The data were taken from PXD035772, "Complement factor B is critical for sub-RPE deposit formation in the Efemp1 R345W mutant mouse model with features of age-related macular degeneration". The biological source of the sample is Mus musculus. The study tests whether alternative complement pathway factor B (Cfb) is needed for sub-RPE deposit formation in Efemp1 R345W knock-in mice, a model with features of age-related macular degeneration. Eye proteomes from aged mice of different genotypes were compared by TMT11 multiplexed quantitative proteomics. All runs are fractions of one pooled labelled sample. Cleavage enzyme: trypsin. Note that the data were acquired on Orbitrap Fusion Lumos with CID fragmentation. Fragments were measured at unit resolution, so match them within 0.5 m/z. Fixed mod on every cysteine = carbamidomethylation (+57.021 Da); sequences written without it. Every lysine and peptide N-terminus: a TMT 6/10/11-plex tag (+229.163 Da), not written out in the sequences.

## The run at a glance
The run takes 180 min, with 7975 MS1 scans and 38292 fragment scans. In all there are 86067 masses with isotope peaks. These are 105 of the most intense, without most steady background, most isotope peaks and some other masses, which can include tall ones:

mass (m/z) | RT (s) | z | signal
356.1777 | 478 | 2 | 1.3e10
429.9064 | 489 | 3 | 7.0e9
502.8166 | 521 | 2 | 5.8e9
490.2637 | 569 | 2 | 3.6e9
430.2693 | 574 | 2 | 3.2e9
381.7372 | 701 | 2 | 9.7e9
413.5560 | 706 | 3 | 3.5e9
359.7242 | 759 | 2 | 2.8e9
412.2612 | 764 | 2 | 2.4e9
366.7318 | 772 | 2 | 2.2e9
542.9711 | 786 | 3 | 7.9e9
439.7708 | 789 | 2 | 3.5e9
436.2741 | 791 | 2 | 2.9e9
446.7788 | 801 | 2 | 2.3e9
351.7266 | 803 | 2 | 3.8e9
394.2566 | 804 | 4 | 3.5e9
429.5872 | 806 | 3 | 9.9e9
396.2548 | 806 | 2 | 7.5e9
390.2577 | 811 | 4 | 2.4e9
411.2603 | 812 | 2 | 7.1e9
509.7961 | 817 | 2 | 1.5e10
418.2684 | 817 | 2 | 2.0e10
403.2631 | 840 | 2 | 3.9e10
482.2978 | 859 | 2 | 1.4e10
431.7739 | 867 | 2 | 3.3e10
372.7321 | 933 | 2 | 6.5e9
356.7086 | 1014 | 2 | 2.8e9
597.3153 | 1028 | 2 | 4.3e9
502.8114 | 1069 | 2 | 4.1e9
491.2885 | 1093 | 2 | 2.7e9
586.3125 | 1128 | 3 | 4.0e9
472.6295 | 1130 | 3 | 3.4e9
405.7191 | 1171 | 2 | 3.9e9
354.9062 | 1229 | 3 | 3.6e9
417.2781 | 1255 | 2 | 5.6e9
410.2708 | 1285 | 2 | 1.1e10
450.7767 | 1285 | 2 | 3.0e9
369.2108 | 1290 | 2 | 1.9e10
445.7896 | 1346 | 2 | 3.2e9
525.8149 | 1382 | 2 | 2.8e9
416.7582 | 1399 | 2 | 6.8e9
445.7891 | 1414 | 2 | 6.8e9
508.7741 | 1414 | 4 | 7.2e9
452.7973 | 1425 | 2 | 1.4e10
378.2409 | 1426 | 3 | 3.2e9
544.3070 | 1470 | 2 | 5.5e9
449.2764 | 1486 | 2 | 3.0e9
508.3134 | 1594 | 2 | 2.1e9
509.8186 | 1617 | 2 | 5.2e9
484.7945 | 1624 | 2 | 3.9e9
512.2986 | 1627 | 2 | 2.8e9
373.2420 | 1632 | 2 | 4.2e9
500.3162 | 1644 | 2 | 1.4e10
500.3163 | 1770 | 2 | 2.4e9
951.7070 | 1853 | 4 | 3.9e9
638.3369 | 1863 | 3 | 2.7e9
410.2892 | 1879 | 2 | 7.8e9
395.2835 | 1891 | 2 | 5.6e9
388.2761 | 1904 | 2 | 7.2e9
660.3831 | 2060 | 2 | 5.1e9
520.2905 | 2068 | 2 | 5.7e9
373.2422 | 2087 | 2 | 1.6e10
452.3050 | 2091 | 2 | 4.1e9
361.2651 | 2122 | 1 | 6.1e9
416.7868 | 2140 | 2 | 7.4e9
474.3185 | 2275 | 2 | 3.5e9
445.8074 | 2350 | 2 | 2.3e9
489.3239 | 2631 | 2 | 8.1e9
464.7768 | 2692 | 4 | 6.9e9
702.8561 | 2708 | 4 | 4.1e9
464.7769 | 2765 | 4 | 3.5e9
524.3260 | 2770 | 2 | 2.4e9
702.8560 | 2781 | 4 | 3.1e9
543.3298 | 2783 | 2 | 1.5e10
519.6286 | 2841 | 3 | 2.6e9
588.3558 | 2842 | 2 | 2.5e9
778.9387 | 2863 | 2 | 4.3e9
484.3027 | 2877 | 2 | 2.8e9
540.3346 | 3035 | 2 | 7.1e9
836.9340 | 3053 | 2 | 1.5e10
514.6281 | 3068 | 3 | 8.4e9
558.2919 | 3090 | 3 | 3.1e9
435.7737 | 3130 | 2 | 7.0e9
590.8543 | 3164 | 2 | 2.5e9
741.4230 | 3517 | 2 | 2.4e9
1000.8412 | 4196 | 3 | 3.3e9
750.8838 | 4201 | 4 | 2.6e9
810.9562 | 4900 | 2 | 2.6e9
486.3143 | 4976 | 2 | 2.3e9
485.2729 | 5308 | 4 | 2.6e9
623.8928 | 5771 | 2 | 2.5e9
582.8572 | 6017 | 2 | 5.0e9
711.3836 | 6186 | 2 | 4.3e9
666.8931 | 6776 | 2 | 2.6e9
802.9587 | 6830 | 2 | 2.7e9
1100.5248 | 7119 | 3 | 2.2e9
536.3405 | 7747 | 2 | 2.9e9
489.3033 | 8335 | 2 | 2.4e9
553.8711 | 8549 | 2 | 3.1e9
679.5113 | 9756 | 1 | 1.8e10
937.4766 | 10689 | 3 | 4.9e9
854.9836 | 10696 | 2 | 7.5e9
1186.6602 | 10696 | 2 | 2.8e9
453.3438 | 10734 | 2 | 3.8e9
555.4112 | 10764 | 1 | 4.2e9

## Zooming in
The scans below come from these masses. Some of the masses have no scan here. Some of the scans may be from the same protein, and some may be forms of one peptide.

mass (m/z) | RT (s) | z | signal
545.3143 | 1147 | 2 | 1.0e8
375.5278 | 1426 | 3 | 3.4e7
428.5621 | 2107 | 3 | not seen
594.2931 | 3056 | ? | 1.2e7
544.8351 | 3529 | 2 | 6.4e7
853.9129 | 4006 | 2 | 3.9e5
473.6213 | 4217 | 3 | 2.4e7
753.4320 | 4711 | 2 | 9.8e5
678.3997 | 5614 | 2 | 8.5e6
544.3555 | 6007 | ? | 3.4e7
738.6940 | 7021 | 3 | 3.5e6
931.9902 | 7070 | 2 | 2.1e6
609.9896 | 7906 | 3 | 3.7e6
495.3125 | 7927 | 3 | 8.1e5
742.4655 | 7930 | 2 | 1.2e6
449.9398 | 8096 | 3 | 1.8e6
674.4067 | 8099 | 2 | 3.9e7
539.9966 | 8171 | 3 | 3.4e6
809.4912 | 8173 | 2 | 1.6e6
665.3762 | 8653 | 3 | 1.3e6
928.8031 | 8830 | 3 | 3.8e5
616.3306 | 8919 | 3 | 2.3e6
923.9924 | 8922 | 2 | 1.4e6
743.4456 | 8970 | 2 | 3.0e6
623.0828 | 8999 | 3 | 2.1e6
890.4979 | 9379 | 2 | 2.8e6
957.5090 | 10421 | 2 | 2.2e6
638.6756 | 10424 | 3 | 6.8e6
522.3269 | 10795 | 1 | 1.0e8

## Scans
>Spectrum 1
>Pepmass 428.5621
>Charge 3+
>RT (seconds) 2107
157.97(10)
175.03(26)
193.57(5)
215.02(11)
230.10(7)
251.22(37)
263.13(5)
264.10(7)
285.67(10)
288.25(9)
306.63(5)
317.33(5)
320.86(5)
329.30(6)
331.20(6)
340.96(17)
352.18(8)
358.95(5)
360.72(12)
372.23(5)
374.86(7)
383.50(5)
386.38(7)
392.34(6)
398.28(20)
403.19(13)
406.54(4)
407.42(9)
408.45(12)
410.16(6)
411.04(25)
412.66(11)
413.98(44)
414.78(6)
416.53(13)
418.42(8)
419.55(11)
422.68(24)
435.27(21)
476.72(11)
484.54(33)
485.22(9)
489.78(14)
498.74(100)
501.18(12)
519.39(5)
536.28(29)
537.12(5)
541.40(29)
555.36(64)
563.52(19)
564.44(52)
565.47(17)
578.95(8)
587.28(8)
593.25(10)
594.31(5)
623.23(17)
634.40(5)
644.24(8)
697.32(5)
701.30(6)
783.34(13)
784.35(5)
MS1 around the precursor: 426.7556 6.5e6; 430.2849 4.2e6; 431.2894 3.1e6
Assignment: RDCSTFLR [99%]
Protein: DNA-directed RNA polymerase II subunit RPB2 (Polr2b, Q8CFI7)
Ions assigned:
175.03 → y1
193.57 → b1^2
251.22 → b2^2
288.25 → y2
331.20 → b3^2
374.86 → b4^2
392.34 → y6^2
422.68 → prec-18^3
435.27 → y3
489.78 → b6-18^2
498.74 → b6^2
501.18 → b2
536.28 → y4
537.12 → y4+i
555.36 → b7^2
623.23 → y5
644.24 → b3-17
783.34 → y6
784.35 → y6+i

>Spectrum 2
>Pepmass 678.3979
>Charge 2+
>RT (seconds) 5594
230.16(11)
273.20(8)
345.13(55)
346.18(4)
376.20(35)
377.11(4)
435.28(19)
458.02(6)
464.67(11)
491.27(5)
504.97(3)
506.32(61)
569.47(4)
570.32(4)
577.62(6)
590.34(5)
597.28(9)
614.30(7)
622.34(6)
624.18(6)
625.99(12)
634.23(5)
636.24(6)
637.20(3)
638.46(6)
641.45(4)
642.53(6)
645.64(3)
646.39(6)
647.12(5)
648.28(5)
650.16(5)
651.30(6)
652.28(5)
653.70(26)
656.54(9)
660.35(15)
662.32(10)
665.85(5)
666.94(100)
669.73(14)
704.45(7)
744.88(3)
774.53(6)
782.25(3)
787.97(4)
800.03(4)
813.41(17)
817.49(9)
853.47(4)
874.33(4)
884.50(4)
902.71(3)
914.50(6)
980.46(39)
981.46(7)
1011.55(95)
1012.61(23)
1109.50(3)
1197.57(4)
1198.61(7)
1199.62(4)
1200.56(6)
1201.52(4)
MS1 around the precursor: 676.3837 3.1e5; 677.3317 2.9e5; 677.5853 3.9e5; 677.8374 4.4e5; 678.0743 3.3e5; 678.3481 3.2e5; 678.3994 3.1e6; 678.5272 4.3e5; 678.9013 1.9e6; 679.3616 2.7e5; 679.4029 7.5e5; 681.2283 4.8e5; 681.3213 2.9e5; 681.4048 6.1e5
Assignment: DPPLNVDK [99%]
Protein: Ras-related protein M-Ras (Mras, O08989)
Ions assigned:
345.13 → b1
376.20 → y1
377.11 → y1+i
491.27 → y2
506.32 → y7^2
590.34 → y3
634.23 → b4-18
704.45 → y4
817.49 → y5
914.50 → y6
980.46 → b7
981.46 → b7+i
1011.55 → y7
1012.61 → y7+i

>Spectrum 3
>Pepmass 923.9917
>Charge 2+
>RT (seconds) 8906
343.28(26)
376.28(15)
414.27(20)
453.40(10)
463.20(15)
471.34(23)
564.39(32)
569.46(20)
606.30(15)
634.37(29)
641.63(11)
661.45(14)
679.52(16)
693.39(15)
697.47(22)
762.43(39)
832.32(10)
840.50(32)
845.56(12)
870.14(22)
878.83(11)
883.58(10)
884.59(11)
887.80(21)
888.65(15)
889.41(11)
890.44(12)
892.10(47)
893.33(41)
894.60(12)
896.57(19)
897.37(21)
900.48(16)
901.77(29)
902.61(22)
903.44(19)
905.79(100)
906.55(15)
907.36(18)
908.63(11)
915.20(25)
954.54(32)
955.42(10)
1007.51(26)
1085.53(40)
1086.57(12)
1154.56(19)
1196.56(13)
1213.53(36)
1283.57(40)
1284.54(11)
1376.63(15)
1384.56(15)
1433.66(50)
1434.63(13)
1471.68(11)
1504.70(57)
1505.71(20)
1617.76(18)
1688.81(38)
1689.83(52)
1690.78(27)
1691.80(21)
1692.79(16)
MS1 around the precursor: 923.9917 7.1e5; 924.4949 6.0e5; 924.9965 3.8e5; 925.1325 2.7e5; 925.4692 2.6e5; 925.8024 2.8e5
Assignment: LAGYQMNFETSK [99%]
Protein: Non-selective voltage-gated ion channel VDAC1 (Vdac1, Q60932)
Ions assigned:
343.28 → b1
376.28 → y1
414.27 → b2
453.40 → b3-18
463.20 → y2
471.34 → b3
564.39 → y3
606.30 → a4
634.37 → b4
693.39 → y4
762.43 → b5
840.50 → y5
915.20 → prec-18^2
954.54 → y6
955.42 → y6+i
1007.51 → b7
1085.53 → y7
1086.57 → y7+i
1154.56 → b8
1196.56 → y8-17
1213.53 → y8
1283.57 → b9
1284.54 → b9+i
1376.63 → y9
1384.56 → b10
1433.66 → y10
1434.63 → y10+i
1471.68 → b11
1504.70 → y11
1505.71 → y11+i

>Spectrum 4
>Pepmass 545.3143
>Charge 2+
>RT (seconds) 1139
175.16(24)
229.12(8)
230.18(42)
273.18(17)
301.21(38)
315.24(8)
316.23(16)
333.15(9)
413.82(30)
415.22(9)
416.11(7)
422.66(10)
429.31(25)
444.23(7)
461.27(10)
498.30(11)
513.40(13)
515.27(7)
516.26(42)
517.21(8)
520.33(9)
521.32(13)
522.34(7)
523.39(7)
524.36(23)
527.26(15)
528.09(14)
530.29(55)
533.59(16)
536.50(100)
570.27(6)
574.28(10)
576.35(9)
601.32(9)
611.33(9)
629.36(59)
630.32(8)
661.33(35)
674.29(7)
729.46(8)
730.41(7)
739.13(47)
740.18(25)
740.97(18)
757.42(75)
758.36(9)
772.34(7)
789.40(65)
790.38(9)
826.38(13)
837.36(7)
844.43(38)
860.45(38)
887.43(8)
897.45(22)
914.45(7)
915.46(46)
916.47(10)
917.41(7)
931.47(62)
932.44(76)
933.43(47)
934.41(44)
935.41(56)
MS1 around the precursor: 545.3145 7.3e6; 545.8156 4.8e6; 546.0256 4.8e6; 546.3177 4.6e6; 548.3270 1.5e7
Assignment: AQSLQSAR [99%]
Protein: Periplakin (Ppl, Q9R269)
Ions assigned:
175.16 → y1
229.12 → y2-17
273.18 → a1
301.21 → b1
316.23 → y3-17
333.15 → y3
429.31 → b2
444.23 → y4-17
461.27 → y4
498.30 → b3-18
516.26 → b3
517.21 → b3+i
536.50 → prec-18^2
574.28 → y5
601.32 → a4
611.33 → b4-18
629.36 → b4
630.32 → b4+i
661.33 → y6
729.46 → a5
757.42 → b5
758.36 → b5+i
772.34 → y7-17
789.40 → y7
790.38 → y7+i
826.38 → b6-18
844.43 → b6
887.43 → a7
897.45 → b7-18
915.46 → b7
916.47 → b7+i

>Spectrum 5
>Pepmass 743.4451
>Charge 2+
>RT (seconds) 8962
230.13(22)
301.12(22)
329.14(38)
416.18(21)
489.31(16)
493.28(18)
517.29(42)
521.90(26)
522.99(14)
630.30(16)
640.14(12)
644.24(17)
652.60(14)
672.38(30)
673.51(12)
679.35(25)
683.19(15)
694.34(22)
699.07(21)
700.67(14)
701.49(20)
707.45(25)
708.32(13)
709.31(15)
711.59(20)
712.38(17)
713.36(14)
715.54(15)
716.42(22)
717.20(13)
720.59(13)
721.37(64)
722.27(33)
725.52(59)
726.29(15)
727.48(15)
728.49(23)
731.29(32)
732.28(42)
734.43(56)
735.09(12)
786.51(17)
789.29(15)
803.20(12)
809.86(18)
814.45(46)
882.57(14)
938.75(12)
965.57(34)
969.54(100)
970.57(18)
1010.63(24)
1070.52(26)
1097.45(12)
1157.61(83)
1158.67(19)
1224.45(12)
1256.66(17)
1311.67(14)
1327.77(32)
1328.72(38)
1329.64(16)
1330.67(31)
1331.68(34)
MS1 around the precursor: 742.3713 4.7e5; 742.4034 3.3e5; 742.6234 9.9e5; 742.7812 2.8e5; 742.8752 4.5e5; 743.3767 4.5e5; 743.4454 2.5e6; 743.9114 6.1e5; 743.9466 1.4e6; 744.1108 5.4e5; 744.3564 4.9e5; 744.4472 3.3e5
Assignment: VSTPSLPVSLTR [99%]
Protein: Muscular LMNA-interacting protein (Mlip, Q5FW52)
Ions assigned:
301.12 → a1
329.14 → b1
416.18 → b2
489.31 → a3
517.29 → b3
672.38 → y6
673.51 → y6+i
701.49 → b5
734.43 → prec-18^2
814.45 → b6
969.54 → y9
970.57 → y9+i
1010.63 → b8
1070.52 → y10
1157.61 → y11
1158.67 → y11+i
1311.67 → b11

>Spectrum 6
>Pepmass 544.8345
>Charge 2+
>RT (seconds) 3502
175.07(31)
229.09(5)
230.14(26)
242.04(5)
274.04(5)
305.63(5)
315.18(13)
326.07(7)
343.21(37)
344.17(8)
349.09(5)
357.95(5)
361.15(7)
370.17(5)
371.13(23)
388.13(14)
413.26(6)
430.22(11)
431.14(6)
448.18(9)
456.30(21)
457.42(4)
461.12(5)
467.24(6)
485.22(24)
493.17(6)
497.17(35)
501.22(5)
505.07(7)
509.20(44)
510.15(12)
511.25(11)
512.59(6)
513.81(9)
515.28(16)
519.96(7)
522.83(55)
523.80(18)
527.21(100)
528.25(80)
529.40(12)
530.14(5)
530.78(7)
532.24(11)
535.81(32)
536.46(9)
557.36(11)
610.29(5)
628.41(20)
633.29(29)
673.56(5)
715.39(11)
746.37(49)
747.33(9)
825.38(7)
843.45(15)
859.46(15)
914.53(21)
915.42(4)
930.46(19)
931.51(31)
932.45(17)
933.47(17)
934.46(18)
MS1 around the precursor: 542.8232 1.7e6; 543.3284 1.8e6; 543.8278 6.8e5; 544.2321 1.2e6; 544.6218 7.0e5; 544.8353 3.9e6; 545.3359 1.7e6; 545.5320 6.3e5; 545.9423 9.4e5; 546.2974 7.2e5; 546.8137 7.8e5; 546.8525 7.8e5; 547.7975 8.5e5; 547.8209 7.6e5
Assignment: LLTASQAR [95%]
Protein: Periplakin (Ppl, Q9R269)
Ions assigned:
175.07 → y1
229.09 → y2-17
315.18 → a1
343.21 → b1
456.30 → b2
457.42 → b2+i
461.12 → y4
532.24 → y5
535.81 → prec-18^2
557.36 → b3
610.29 → b4-18
628.41 → b4
633.29 → y6
715.39 → b5
746.37 → y7
747.33 → y7+i
825.38 → b6-18
843.45 → b6
914.53 → b7
915.42 → b7+i

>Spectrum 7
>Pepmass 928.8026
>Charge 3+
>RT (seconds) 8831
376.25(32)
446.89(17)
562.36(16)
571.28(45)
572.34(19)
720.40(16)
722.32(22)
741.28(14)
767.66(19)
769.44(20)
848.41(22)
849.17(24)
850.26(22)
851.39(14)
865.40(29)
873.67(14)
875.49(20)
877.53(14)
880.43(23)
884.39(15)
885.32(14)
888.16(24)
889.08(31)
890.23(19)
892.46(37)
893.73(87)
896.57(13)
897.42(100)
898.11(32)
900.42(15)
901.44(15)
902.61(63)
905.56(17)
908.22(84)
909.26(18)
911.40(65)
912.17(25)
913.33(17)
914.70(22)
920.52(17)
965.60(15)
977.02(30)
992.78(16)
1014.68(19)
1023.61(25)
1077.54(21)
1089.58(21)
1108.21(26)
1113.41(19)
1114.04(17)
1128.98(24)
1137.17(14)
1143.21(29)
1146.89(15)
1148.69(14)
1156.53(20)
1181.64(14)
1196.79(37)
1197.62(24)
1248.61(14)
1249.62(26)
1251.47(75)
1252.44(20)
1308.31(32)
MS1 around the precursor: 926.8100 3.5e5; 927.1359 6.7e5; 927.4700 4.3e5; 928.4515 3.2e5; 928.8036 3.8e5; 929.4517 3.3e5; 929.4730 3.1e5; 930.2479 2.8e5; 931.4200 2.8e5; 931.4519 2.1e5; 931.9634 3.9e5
Assignment: EIVPYQECPDFGSGAGQSASVK [75%]; alternatively something unlisted [25%]
Protein: Beta-gamma crystallin domain containing 3 (Crybg3, A0A338P6N4), if the peptide is right
Ions assigned:
376.25 → y1
562.36 → y3
571.28 → b3
572.34 → b3+i
720.40 → y5 or y13^2
848.41 → y6
849.17 → y15^2
905.56 → y7
1248.61 → b8

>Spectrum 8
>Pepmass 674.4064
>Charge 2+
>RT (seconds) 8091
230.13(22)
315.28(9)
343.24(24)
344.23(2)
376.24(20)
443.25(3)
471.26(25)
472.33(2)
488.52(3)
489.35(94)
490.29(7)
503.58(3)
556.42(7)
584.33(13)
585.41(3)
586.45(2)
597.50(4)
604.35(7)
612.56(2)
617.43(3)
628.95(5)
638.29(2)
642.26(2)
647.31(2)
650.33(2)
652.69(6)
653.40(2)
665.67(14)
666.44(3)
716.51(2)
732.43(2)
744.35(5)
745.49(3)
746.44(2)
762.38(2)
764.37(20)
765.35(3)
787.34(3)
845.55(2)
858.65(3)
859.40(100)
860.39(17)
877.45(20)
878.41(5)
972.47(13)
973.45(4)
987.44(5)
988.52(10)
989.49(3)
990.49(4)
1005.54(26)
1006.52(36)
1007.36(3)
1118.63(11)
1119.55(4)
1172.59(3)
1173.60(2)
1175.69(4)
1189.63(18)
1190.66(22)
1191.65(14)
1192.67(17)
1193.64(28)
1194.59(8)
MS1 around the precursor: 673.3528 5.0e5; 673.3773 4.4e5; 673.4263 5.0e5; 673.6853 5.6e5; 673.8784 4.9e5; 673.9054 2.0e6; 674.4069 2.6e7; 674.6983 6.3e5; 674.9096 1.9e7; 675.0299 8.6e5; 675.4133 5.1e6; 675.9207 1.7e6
Assignment: LQICDIK [90%]
Ions assigned:
315.28 → a1
343.24 → b1
376.24 → y1
443.25 → a2
471.26 → b2
489.35 → y2
490.29 → y2+i
556.42 → a3
584.33 → b3
585.41 → b3+i
604.35 → y3
665.67 → prec-18^2
744.35 → b4
745.49 → b4+i
764.37 → y4
765.35 → y4+i
859.40 → b5
877.45 → y5
878.41 → y5+i
972.47 → b6
973.45 → b6+i
987.44 → y6-18
988.52 → y6-17
989.49 → y6-17+i
1005.54 → y6

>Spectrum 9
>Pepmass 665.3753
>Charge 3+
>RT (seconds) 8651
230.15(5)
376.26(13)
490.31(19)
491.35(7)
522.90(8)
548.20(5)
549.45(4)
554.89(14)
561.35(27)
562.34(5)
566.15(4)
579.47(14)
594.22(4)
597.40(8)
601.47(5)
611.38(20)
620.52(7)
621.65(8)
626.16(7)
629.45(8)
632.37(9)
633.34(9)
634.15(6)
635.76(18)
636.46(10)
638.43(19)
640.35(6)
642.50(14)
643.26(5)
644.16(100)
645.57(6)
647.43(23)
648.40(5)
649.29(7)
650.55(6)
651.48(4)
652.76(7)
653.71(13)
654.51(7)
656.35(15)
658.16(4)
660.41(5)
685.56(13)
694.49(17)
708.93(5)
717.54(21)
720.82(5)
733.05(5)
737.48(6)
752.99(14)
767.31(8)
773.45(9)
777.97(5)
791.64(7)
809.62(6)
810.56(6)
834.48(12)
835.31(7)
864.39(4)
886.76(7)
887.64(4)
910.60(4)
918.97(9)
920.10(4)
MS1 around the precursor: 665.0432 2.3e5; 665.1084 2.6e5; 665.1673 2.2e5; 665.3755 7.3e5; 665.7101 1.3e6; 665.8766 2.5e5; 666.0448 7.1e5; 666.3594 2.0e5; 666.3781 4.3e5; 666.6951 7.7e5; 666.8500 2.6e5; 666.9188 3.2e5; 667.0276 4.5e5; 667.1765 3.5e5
Assignment: DRESFPM(ox)ILVANK [99%]
Protein: Ras-related protein M-Ras (Mras, O08989)
Ions assigned:
376.26 → y1
490.31 → y2
491.35 → y2+i
554.89 → b7^2
561.35 → y3
562.34 → y3+i
611.38 → b8^2
642.50 → y4-18
660.41 → y4
717.54 → b10^2
752.99 → b11^2
773.45 → y5
864.39 → b5

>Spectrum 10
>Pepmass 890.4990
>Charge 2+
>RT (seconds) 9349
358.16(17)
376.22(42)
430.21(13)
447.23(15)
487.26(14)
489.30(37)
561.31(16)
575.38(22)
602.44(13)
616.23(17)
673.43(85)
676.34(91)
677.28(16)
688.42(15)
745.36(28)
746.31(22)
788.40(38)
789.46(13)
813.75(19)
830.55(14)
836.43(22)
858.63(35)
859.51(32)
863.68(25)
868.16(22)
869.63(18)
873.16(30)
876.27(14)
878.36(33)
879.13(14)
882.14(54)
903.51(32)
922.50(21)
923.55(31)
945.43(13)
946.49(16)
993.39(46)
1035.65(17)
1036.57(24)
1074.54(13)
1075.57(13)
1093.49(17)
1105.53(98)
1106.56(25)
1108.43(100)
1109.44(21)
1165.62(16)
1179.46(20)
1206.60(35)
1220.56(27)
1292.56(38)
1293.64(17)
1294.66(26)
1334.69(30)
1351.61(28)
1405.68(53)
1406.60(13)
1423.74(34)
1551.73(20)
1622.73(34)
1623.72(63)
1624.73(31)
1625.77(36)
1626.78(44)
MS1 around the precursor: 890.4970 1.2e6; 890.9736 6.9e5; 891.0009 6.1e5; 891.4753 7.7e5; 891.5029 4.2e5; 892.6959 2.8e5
Assignment: QEEELSFLQAK [99%]
Protein: Periplakin (Ppl, Q9R269)
Ions assigned:
358.16 → b1
376.22 → y1
430.21 → y2-17
447.23 → y2
487.26 → b2
575.38 → y3
616.23 → b3
688.42 → y4
745.36 → b4
858.63 → b5
922.50 → y6
945.43 → b6
1035.65 → y7
1074.54 → b7-18

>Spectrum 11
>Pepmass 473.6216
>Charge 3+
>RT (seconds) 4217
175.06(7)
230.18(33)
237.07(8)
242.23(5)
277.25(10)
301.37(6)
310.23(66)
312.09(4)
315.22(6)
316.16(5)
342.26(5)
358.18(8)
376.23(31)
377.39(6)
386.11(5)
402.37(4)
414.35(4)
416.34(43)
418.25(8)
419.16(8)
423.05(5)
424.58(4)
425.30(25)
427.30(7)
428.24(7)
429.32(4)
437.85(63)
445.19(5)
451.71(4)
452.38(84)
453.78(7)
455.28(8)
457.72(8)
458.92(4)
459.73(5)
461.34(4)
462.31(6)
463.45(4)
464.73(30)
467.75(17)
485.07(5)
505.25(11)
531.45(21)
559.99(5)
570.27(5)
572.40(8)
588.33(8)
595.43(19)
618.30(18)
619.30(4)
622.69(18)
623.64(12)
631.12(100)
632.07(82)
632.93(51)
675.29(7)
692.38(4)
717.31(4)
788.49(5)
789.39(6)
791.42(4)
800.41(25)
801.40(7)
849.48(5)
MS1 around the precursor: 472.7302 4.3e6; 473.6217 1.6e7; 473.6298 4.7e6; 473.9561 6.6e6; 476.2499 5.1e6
Assignment: QFLGRDPK [99%]
Protein: Thimet oligopeptidase (Thop1, Q8C1A5)
Ions assigned:
358.18 → b1
376.23 → y1
377.39 → y1+i
416.34 → b5^2
455.28 → y2-18
457.72 → y6^2
464.73 → b6-18^2
467.75 → prec-18^3
505.25 → b2
531.45 → y7^2
570.27 → y3-18
588.33 → y3
618.30 → b3
619.30 → b3+i
675.29 → b4

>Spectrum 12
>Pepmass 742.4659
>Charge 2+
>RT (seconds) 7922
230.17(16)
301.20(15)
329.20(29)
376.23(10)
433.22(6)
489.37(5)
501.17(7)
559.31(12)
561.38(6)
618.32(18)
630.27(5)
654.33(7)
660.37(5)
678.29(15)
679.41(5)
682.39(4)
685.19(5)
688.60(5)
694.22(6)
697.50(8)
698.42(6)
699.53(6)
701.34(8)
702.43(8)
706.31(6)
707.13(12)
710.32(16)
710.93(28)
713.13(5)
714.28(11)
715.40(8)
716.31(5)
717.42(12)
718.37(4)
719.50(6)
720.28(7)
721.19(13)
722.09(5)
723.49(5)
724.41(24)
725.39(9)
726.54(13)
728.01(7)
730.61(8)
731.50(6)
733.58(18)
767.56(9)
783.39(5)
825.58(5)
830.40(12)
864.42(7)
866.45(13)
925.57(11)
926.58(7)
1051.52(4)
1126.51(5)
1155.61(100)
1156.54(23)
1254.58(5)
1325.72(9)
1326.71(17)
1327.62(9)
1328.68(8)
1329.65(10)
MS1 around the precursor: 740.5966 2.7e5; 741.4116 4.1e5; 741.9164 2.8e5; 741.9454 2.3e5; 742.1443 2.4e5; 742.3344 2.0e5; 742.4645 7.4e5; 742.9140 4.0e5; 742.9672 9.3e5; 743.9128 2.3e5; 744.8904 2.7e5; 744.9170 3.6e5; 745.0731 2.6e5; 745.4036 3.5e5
Assignment: VPVEIVGQGK [99%]
Protein: F-box only protein 10 (Fbxo10, Q7TQF2)
Ions assigned:
301.20 → a1
329.20 → b1
376.23 → y1
433.22 → y2
561.38 → y3
618.32 → y4
654.33 → b4
717.42 → y5
718.37 → y5+i
733.58 → prec-18^2
767.56 → b5
830.40 → y6
866.45 → b6
1051.52 → b8
1155.61 → y9
1156.54 → y9+i

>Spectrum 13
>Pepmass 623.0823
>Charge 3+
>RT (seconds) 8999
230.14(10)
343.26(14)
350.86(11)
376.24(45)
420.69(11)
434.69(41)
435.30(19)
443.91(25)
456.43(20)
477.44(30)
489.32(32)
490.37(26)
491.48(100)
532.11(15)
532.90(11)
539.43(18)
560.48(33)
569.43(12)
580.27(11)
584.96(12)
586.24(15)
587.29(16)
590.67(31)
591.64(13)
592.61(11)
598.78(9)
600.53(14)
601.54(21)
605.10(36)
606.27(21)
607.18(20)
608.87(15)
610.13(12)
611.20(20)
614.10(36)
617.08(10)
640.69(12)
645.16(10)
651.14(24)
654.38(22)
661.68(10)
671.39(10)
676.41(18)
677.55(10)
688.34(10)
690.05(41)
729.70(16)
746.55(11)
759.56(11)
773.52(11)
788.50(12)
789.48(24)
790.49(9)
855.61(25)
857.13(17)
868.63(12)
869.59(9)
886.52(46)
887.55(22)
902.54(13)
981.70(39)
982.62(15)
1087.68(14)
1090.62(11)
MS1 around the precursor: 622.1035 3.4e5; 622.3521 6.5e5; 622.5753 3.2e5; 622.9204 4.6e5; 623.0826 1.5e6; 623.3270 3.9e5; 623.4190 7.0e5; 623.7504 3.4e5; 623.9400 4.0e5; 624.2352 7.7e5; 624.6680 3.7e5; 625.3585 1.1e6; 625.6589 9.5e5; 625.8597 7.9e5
Assignment: KLPALPTQALK [99%]
Protein: FERM domain-containing protein 4A (Frmd4a, Q8BIE6)
Ions assigned:
350.86 → b2^2
376.24 → y1
443.91 → y6^2
489.32 → y2
491.48 → b5^2
560.48 → y3
590.67 → b7^2
617.08 → prec-18^3
654.38 → b8^2
671.39 → y4-17
688.34 → y4
690.05 → b9^2
746.55 → b10^2
789.48 → y5
790.49 → y5+i
868.63 → b4
886.52 → y6
887.55 → y6+i
981.70 → b5
982.62 → b5+i

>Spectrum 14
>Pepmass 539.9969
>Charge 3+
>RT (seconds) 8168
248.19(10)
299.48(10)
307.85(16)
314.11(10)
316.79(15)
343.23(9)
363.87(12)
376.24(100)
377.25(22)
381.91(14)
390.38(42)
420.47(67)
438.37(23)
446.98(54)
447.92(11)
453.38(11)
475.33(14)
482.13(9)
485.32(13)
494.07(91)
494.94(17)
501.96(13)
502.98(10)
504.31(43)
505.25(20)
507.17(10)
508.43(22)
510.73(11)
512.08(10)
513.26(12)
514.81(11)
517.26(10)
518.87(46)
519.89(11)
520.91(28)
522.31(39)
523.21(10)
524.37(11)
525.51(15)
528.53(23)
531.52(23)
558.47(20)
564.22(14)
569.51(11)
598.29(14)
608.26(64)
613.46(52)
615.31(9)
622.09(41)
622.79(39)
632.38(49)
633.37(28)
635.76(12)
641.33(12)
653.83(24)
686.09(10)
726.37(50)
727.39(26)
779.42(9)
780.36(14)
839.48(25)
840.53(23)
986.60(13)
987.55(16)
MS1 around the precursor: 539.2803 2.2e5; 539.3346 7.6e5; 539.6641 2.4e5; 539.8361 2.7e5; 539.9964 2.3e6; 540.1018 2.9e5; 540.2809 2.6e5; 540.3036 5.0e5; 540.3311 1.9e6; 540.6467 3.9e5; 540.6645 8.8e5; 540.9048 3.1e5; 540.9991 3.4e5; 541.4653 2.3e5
Assignment: LAALQLM(ox)QQK [99%]
Protein: Clustered mitochondria protein homolog (Cluh, Q5SW19)
Ions assigned:
316.79 → y3^2
343.23 → b1
363.87 → b5^2
376.24 → y1
377.25 → y1+i
390.38 → y4^2
420.47 → b6^2
446.98 → y5^2
485.32 → b3
494.07 → b7^2
504.31 → y2
510.73 → y6^2
598.29 → b4
615.31 → y3-17
622.09 → b9^2
632.38 → y3
726.37 → b5
727.39 → b5+i
779.42 → y4
839.48 → b6
986.60 → b7

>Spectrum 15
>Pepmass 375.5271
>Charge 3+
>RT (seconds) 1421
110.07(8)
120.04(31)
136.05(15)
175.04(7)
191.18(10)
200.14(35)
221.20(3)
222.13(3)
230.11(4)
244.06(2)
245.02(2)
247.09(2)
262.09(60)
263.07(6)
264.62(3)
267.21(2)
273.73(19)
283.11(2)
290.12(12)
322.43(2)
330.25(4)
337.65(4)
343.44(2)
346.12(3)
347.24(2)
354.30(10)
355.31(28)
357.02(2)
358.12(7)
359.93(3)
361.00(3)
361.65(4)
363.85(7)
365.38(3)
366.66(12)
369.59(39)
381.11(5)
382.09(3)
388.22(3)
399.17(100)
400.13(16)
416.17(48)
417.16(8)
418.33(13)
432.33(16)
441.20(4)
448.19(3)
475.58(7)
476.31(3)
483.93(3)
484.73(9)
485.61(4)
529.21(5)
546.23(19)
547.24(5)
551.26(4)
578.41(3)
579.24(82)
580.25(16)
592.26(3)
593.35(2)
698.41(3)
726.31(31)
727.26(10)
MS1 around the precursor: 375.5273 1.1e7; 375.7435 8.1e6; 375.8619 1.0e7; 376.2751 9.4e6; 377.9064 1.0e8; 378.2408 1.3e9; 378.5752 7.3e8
Assignment: GEYFHSR [99%]
Protein: Flavin-containing monooxygenase 1 (Fmo1, P50285)
Ions assigned:
110.07 → Imm-H
120.04 → Imm-F
136.05 → Imm-Y
175.04 → y1
200.14 → y3^2
244.06 → y2-18
262.09 → y2
273.73 → y4^2
290.12 → b3^2
355.31 → y5^2
369.59 → prec-18^3
381.11 → y3-18
388.22 → a2
399.17 → y3
400.13 → y3+i
416.17 → b2
417.16 → b2+i
432.33 → b5^2
546.23 → y4
547.24 → y4+i
551.26 → a3
579.24 → b3
580.25 → b3+i
726.31 → b4
727.26 → b4+i

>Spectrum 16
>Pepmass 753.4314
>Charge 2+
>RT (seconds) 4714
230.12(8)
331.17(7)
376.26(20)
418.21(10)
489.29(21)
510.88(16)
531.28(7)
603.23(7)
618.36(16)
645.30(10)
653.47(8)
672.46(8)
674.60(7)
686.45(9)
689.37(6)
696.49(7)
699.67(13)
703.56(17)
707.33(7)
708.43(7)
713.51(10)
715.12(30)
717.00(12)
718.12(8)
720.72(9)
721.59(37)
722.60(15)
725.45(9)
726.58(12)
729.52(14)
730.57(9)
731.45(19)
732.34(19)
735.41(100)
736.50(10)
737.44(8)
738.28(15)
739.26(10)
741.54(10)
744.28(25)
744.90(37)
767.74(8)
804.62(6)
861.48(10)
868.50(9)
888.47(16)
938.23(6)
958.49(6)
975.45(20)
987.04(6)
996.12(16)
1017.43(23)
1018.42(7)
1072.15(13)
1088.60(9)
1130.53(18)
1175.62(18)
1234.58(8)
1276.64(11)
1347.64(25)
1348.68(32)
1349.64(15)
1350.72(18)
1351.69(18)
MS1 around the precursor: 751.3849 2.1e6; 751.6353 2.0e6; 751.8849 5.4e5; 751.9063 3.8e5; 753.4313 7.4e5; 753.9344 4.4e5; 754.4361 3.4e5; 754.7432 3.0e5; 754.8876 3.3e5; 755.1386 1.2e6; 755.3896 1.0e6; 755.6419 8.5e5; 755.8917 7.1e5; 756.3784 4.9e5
Assignment: TSLNNEELK [99%]
Protein: Protein unc-13 homolog C (Unc13c, Q8K0T7)
Ions assigned:
331.17 → b1
376.26 → y1
418.21 → b2
489.29 → y2
531.28 → b3
618.36 → y3
645.30 → b4
744.28 → prec-18^2
861.48 → y5
888.47 → b6
958.49 → y6-17
975.45 → y6
1017.43 → b7
1018.42 → b7+i
1088.60 → y7
1130.53 → b8
1175.62 → y8

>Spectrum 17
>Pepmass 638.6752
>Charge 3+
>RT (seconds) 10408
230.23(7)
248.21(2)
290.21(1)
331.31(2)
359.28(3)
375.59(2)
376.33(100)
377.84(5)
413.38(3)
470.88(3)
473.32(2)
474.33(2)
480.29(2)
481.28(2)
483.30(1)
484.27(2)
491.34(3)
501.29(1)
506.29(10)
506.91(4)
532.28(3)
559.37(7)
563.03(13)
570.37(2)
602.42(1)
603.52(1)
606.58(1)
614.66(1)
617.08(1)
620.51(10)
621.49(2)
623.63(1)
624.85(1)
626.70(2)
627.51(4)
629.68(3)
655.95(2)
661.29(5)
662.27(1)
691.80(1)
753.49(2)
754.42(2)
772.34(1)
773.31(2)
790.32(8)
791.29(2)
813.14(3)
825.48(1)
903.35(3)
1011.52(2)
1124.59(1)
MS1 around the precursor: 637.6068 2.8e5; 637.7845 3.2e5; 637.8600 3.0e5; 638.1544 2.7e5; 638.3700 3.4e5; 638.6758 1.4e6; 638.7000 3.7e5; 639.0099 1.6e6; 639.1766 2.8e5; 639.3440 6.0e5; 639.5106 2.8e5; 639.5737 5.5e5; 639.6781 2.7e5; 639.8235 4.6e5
Assignment: QVIALADAIEENQDR [90%]
Protein: Protein PTHB1 (Bbs9, Q811G0)
Ions assigned:
470.88 → b7^2
506.29 → b8^2
532.28 → y4
563.03 → b9^2
570.37 → b3
627.51 → b10^2
661.29 → y5
662.27 → y5+i
754.42 → b5
773.31 → y6-17
790.32 → y6
791.29 → y6+i
813.14 → b13^2
903.35 → y7
1011.52 → b8

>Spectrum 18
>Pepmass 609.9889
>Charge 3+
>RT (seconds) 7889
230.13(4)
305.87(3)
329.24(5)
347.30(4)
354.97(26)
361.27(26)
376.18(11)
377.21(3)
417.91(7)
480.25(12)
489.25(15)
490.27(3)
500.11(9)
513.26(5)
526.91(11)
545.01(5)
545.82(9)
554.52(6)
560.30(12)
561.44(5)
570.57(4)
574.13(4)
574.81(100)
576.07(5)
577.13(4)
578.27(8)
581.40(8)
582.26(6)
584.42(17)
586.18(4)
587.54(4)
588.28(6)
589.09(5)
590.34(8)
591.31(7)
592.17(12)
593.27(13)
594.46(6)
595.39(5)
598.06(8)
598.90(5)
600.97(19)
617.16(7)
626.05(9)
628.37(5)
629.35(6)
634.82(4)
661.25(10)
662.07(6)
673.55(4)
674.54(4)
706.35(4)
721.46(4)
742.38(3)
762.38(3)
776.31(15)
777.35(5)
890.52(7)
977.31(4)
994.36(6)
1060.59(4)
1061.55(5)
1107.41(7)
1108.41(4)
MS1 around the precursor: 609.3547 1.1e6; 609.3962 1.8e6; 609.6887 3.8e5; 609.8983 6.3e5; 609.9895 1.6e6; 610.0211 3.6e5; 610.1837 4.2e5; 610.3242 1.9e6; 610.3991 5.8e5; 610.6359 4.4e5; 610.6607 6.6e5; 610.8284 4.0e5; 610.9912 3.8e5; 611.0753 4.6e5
Assignment: IHLQLW(diox)DTAGQER [90%]
Protein: Ras-related protein Rab-27A (Rab27a, Q9ERI2)
Ions assigned:
361.27 → b4^2
480.25 → b2
489.25 → y4
490.27 → y4+i
526.91 → b6^2
560.30 → y5
561.44 → y5+i
584.42 → b7^2
593.27 → b3
594.46 → b3+i
626.05 → b8-18^2
634.82 → b8^2
661.25 → y6
662.07 → y6+i
721.46 → b4
776.31 → y7
777.35 → y7+i
977.31 → y8-17
994.36 → y8
1107.41 → y9
1108.41 → y9+i

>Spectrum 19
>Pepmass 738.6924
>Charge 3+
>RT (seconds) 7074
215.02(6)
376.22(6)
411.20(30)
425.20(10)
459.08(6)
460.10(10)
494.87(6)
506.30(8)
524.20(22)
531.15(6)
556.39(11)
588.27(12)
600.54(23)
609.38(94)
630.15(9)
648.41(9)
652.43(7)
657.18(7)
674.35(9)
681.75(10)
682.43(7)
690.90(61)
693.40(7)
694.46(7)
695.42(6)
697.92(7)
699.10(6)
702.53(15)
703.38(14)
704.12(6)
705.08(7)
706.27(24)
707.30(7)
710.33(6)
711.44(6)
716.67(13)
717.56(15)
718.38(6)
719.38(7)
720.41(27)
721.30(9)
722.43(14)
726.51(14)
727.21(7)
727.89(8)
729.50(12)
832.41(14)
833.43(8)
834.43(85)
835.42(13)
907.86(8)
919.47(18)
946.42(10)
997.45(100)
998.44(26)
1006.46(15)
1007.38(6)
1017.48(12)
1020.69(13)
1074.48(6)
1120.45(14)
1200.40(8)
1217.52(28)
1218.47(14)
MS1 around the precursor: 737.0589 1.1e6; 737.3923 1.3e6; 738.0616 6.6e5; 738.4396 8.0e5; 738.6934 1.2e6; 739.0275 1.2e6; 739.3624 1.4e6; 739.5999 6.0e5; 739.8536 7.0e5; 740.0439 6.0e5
Assignment: VINYDYPNSSEDYIHR [99%]
Protein: Probable ATP-dependent RNA helicase DDX5 (Ddx5, Q61656)
Ions assigned:
425.20 → y3
494.87 → y8-18^2
556.39 → b3
588.27 → y4
609.38 → y10^2
648.41 → b9^2
690.90 → y11^2
703.38 → y5
719.38 → b4
832.41 → y6
833.43 → y6+i
834.43 → b5
835.42 → b5+i
919.47 → y7
997.45 → b6
998.44 → b6+i
1006.46 → y8
1007.38 → y8+i
1020.69 → b15^2
1120.45 → y9
1217.52 → y10
1218.47 → y10+i

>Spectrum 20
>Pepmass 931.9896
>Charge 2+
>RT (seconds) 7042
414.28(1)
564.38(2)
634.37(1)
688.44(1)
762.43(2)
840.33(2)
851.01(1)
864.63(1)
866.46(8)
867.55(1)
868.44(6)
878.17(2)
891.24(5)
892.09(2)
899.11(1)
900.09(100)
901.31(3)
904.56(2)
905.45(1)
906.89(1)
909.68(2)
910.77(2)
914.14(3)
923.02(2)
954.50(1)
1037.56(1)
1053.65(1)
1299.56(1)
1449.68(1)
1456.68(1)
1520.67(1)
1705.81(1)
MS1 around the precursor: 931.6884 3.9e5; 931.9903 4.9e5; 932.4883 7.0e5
Against scan 3, the neutral mass is about 16.00 Da heavier. Recurring here: scan 3's b2, b4, b5 and y3.
Assignment: LAGYQM(ox)NFETSK [90%]
Protein: Non-selective voltage-gated ion channel VDAC1 (Vdac1, Q60932)
Ions assigned:
414.28 → b2
564.38 → y3
634.37 → b4
762.43 → b5
923.02 → prec-18^2

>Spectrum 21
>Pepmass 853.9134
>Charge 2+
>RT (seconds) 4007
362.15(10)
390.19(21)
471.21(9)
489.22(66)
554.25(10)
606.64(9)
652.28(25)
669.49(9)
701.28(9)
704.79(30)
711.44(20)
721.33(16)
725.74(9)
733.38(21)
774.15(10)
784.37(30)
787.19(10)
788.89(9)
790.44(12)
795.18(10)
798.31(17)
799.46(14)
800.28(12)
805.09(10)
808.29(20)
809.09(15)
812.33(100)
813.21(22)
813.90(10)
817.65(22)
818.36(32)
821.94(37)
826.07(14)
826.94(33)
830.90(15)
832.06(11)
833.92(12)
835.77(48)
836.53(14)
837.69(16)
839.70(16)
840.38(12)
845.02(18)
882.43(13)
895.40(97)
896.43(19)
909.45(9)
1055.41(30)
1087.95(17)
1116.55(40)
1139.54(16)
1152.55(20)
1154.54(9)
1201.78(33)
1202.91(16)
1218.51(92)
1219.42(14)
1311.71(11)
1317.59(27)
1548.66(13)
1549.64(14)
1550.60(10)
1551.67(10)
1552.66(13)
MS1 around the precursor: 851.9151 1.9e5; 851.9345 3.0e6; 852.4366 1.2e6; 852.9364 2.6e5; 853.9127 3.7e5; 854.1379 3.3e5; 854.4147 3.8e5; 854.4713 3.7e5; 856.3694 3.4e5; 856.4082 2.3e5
Assignment: CVYCPPPDQVSR [99%]
Protein: Peroxisomal ATPase PEX1 (Pex1, Q5BL07)
Ions assigned:
362.15 → a1
390.19 → b1
471.21 → b2-18 or y4-18
489.22 → y4 or b2
652.28 → b3
701.28 → y6
784.37 → a4
798.31 → y7
812.33 → b4
813.21 → b4+i
845.02 → prec-18^2
895.40 → y8
896.43 → y8+i
909.45 → b5
1055.41 → y9
1218.51 → y10
1219.42 → y10+i
1317.59 → y11

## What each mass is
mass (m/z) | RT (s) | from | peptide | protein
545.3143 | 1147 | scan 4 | AQSLQSAR | Ppl
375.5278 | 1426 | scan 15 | GEYFHSR | Fmo1
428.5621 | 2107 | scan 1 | RDCSTFLR | Polr2b
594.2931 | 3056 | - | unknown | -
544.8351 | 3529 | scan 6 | LLTASQAR | Ppl
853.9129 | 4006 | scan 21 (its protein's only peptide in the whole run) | CVYCPPPDQVSR | Pex1 (rests on one peptide)
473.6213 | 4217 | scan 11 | QFLGRDPK | Thop1
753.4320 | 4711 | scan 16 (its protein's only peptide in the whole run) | TSLNNEELK | Unc13c (rests on one peptide)
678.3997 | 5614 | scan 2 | DPPLNVDK | Mras
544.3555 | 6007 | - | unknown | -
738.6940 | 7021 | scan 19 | VINYDYPNSSEDYIHR | Ddx5
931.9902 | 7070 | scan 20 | LAGYQM(ox)NFETSK | Vdac1
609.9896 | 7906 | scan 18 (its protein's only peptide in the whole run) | IHLQLW(diox)DTAGQER | Rab27a (rests on one peptide)
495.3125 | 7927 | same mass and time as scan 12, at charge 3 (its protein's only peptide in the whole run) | VPVEIVGQGK | Fbxo10 (rests on one peptide)
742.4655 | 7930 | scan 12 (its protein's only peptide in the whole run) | VPVEIVGQGK | Fbxo10 (rests on one peptide)
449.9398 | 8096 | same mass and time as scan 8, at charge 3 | LQICDIK | -
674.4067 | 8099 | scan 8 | LQICDIK | -
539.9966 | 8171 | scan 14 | LAALQLM(ox)QQK | Cluh
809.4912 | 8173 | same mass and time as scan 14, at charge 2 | LAALQLM(ox)QQK | Cluh
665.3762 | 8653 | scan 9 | DRESFPM(ox)ILVANK | Mras
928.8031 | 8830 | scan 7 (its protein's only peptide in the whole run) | EIVPYQECPDFGSGAGQSASVK (uncertain) | Crybg3, if the peptide is right (rests on one peptide)
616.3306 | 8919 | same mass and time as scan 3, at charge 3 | LAGYQMNFETSK | Vdac1
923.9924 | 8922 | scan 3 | LAGYQMNFETSK | Vdac1
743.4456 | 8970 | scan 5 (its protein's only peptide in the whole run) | VSTPSLPVSLTR | Mlip (rests on one peptide)
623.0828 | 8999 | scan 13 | KLPALPTQALK | Frmd4a
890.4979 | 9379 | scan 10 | QEEELSFLQAK | Ppl
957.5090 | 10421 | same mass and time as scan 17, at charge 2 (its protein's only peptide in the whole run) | QVIALADAIEENQDR | Bbs9 (rests on one peptide)
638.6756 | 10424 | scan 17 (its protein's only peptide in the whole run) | QVIALADAIEENQDR | Bbs9 (rests on one peptide)
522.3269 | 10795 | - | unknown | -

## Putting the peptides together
- Scans 2 and 9: 2 peptides of Ras-related protein M-Ras (Mras, O08989). These scans cover residues 115-127 and 159-166 of its 208 residues.
- Scans 4, 6 and 10: 3 peptides of Periplakin (Ppl, Q9R269). These scans cover residues 199-206, 720-727 and 1085-1095 of its 1755 residues.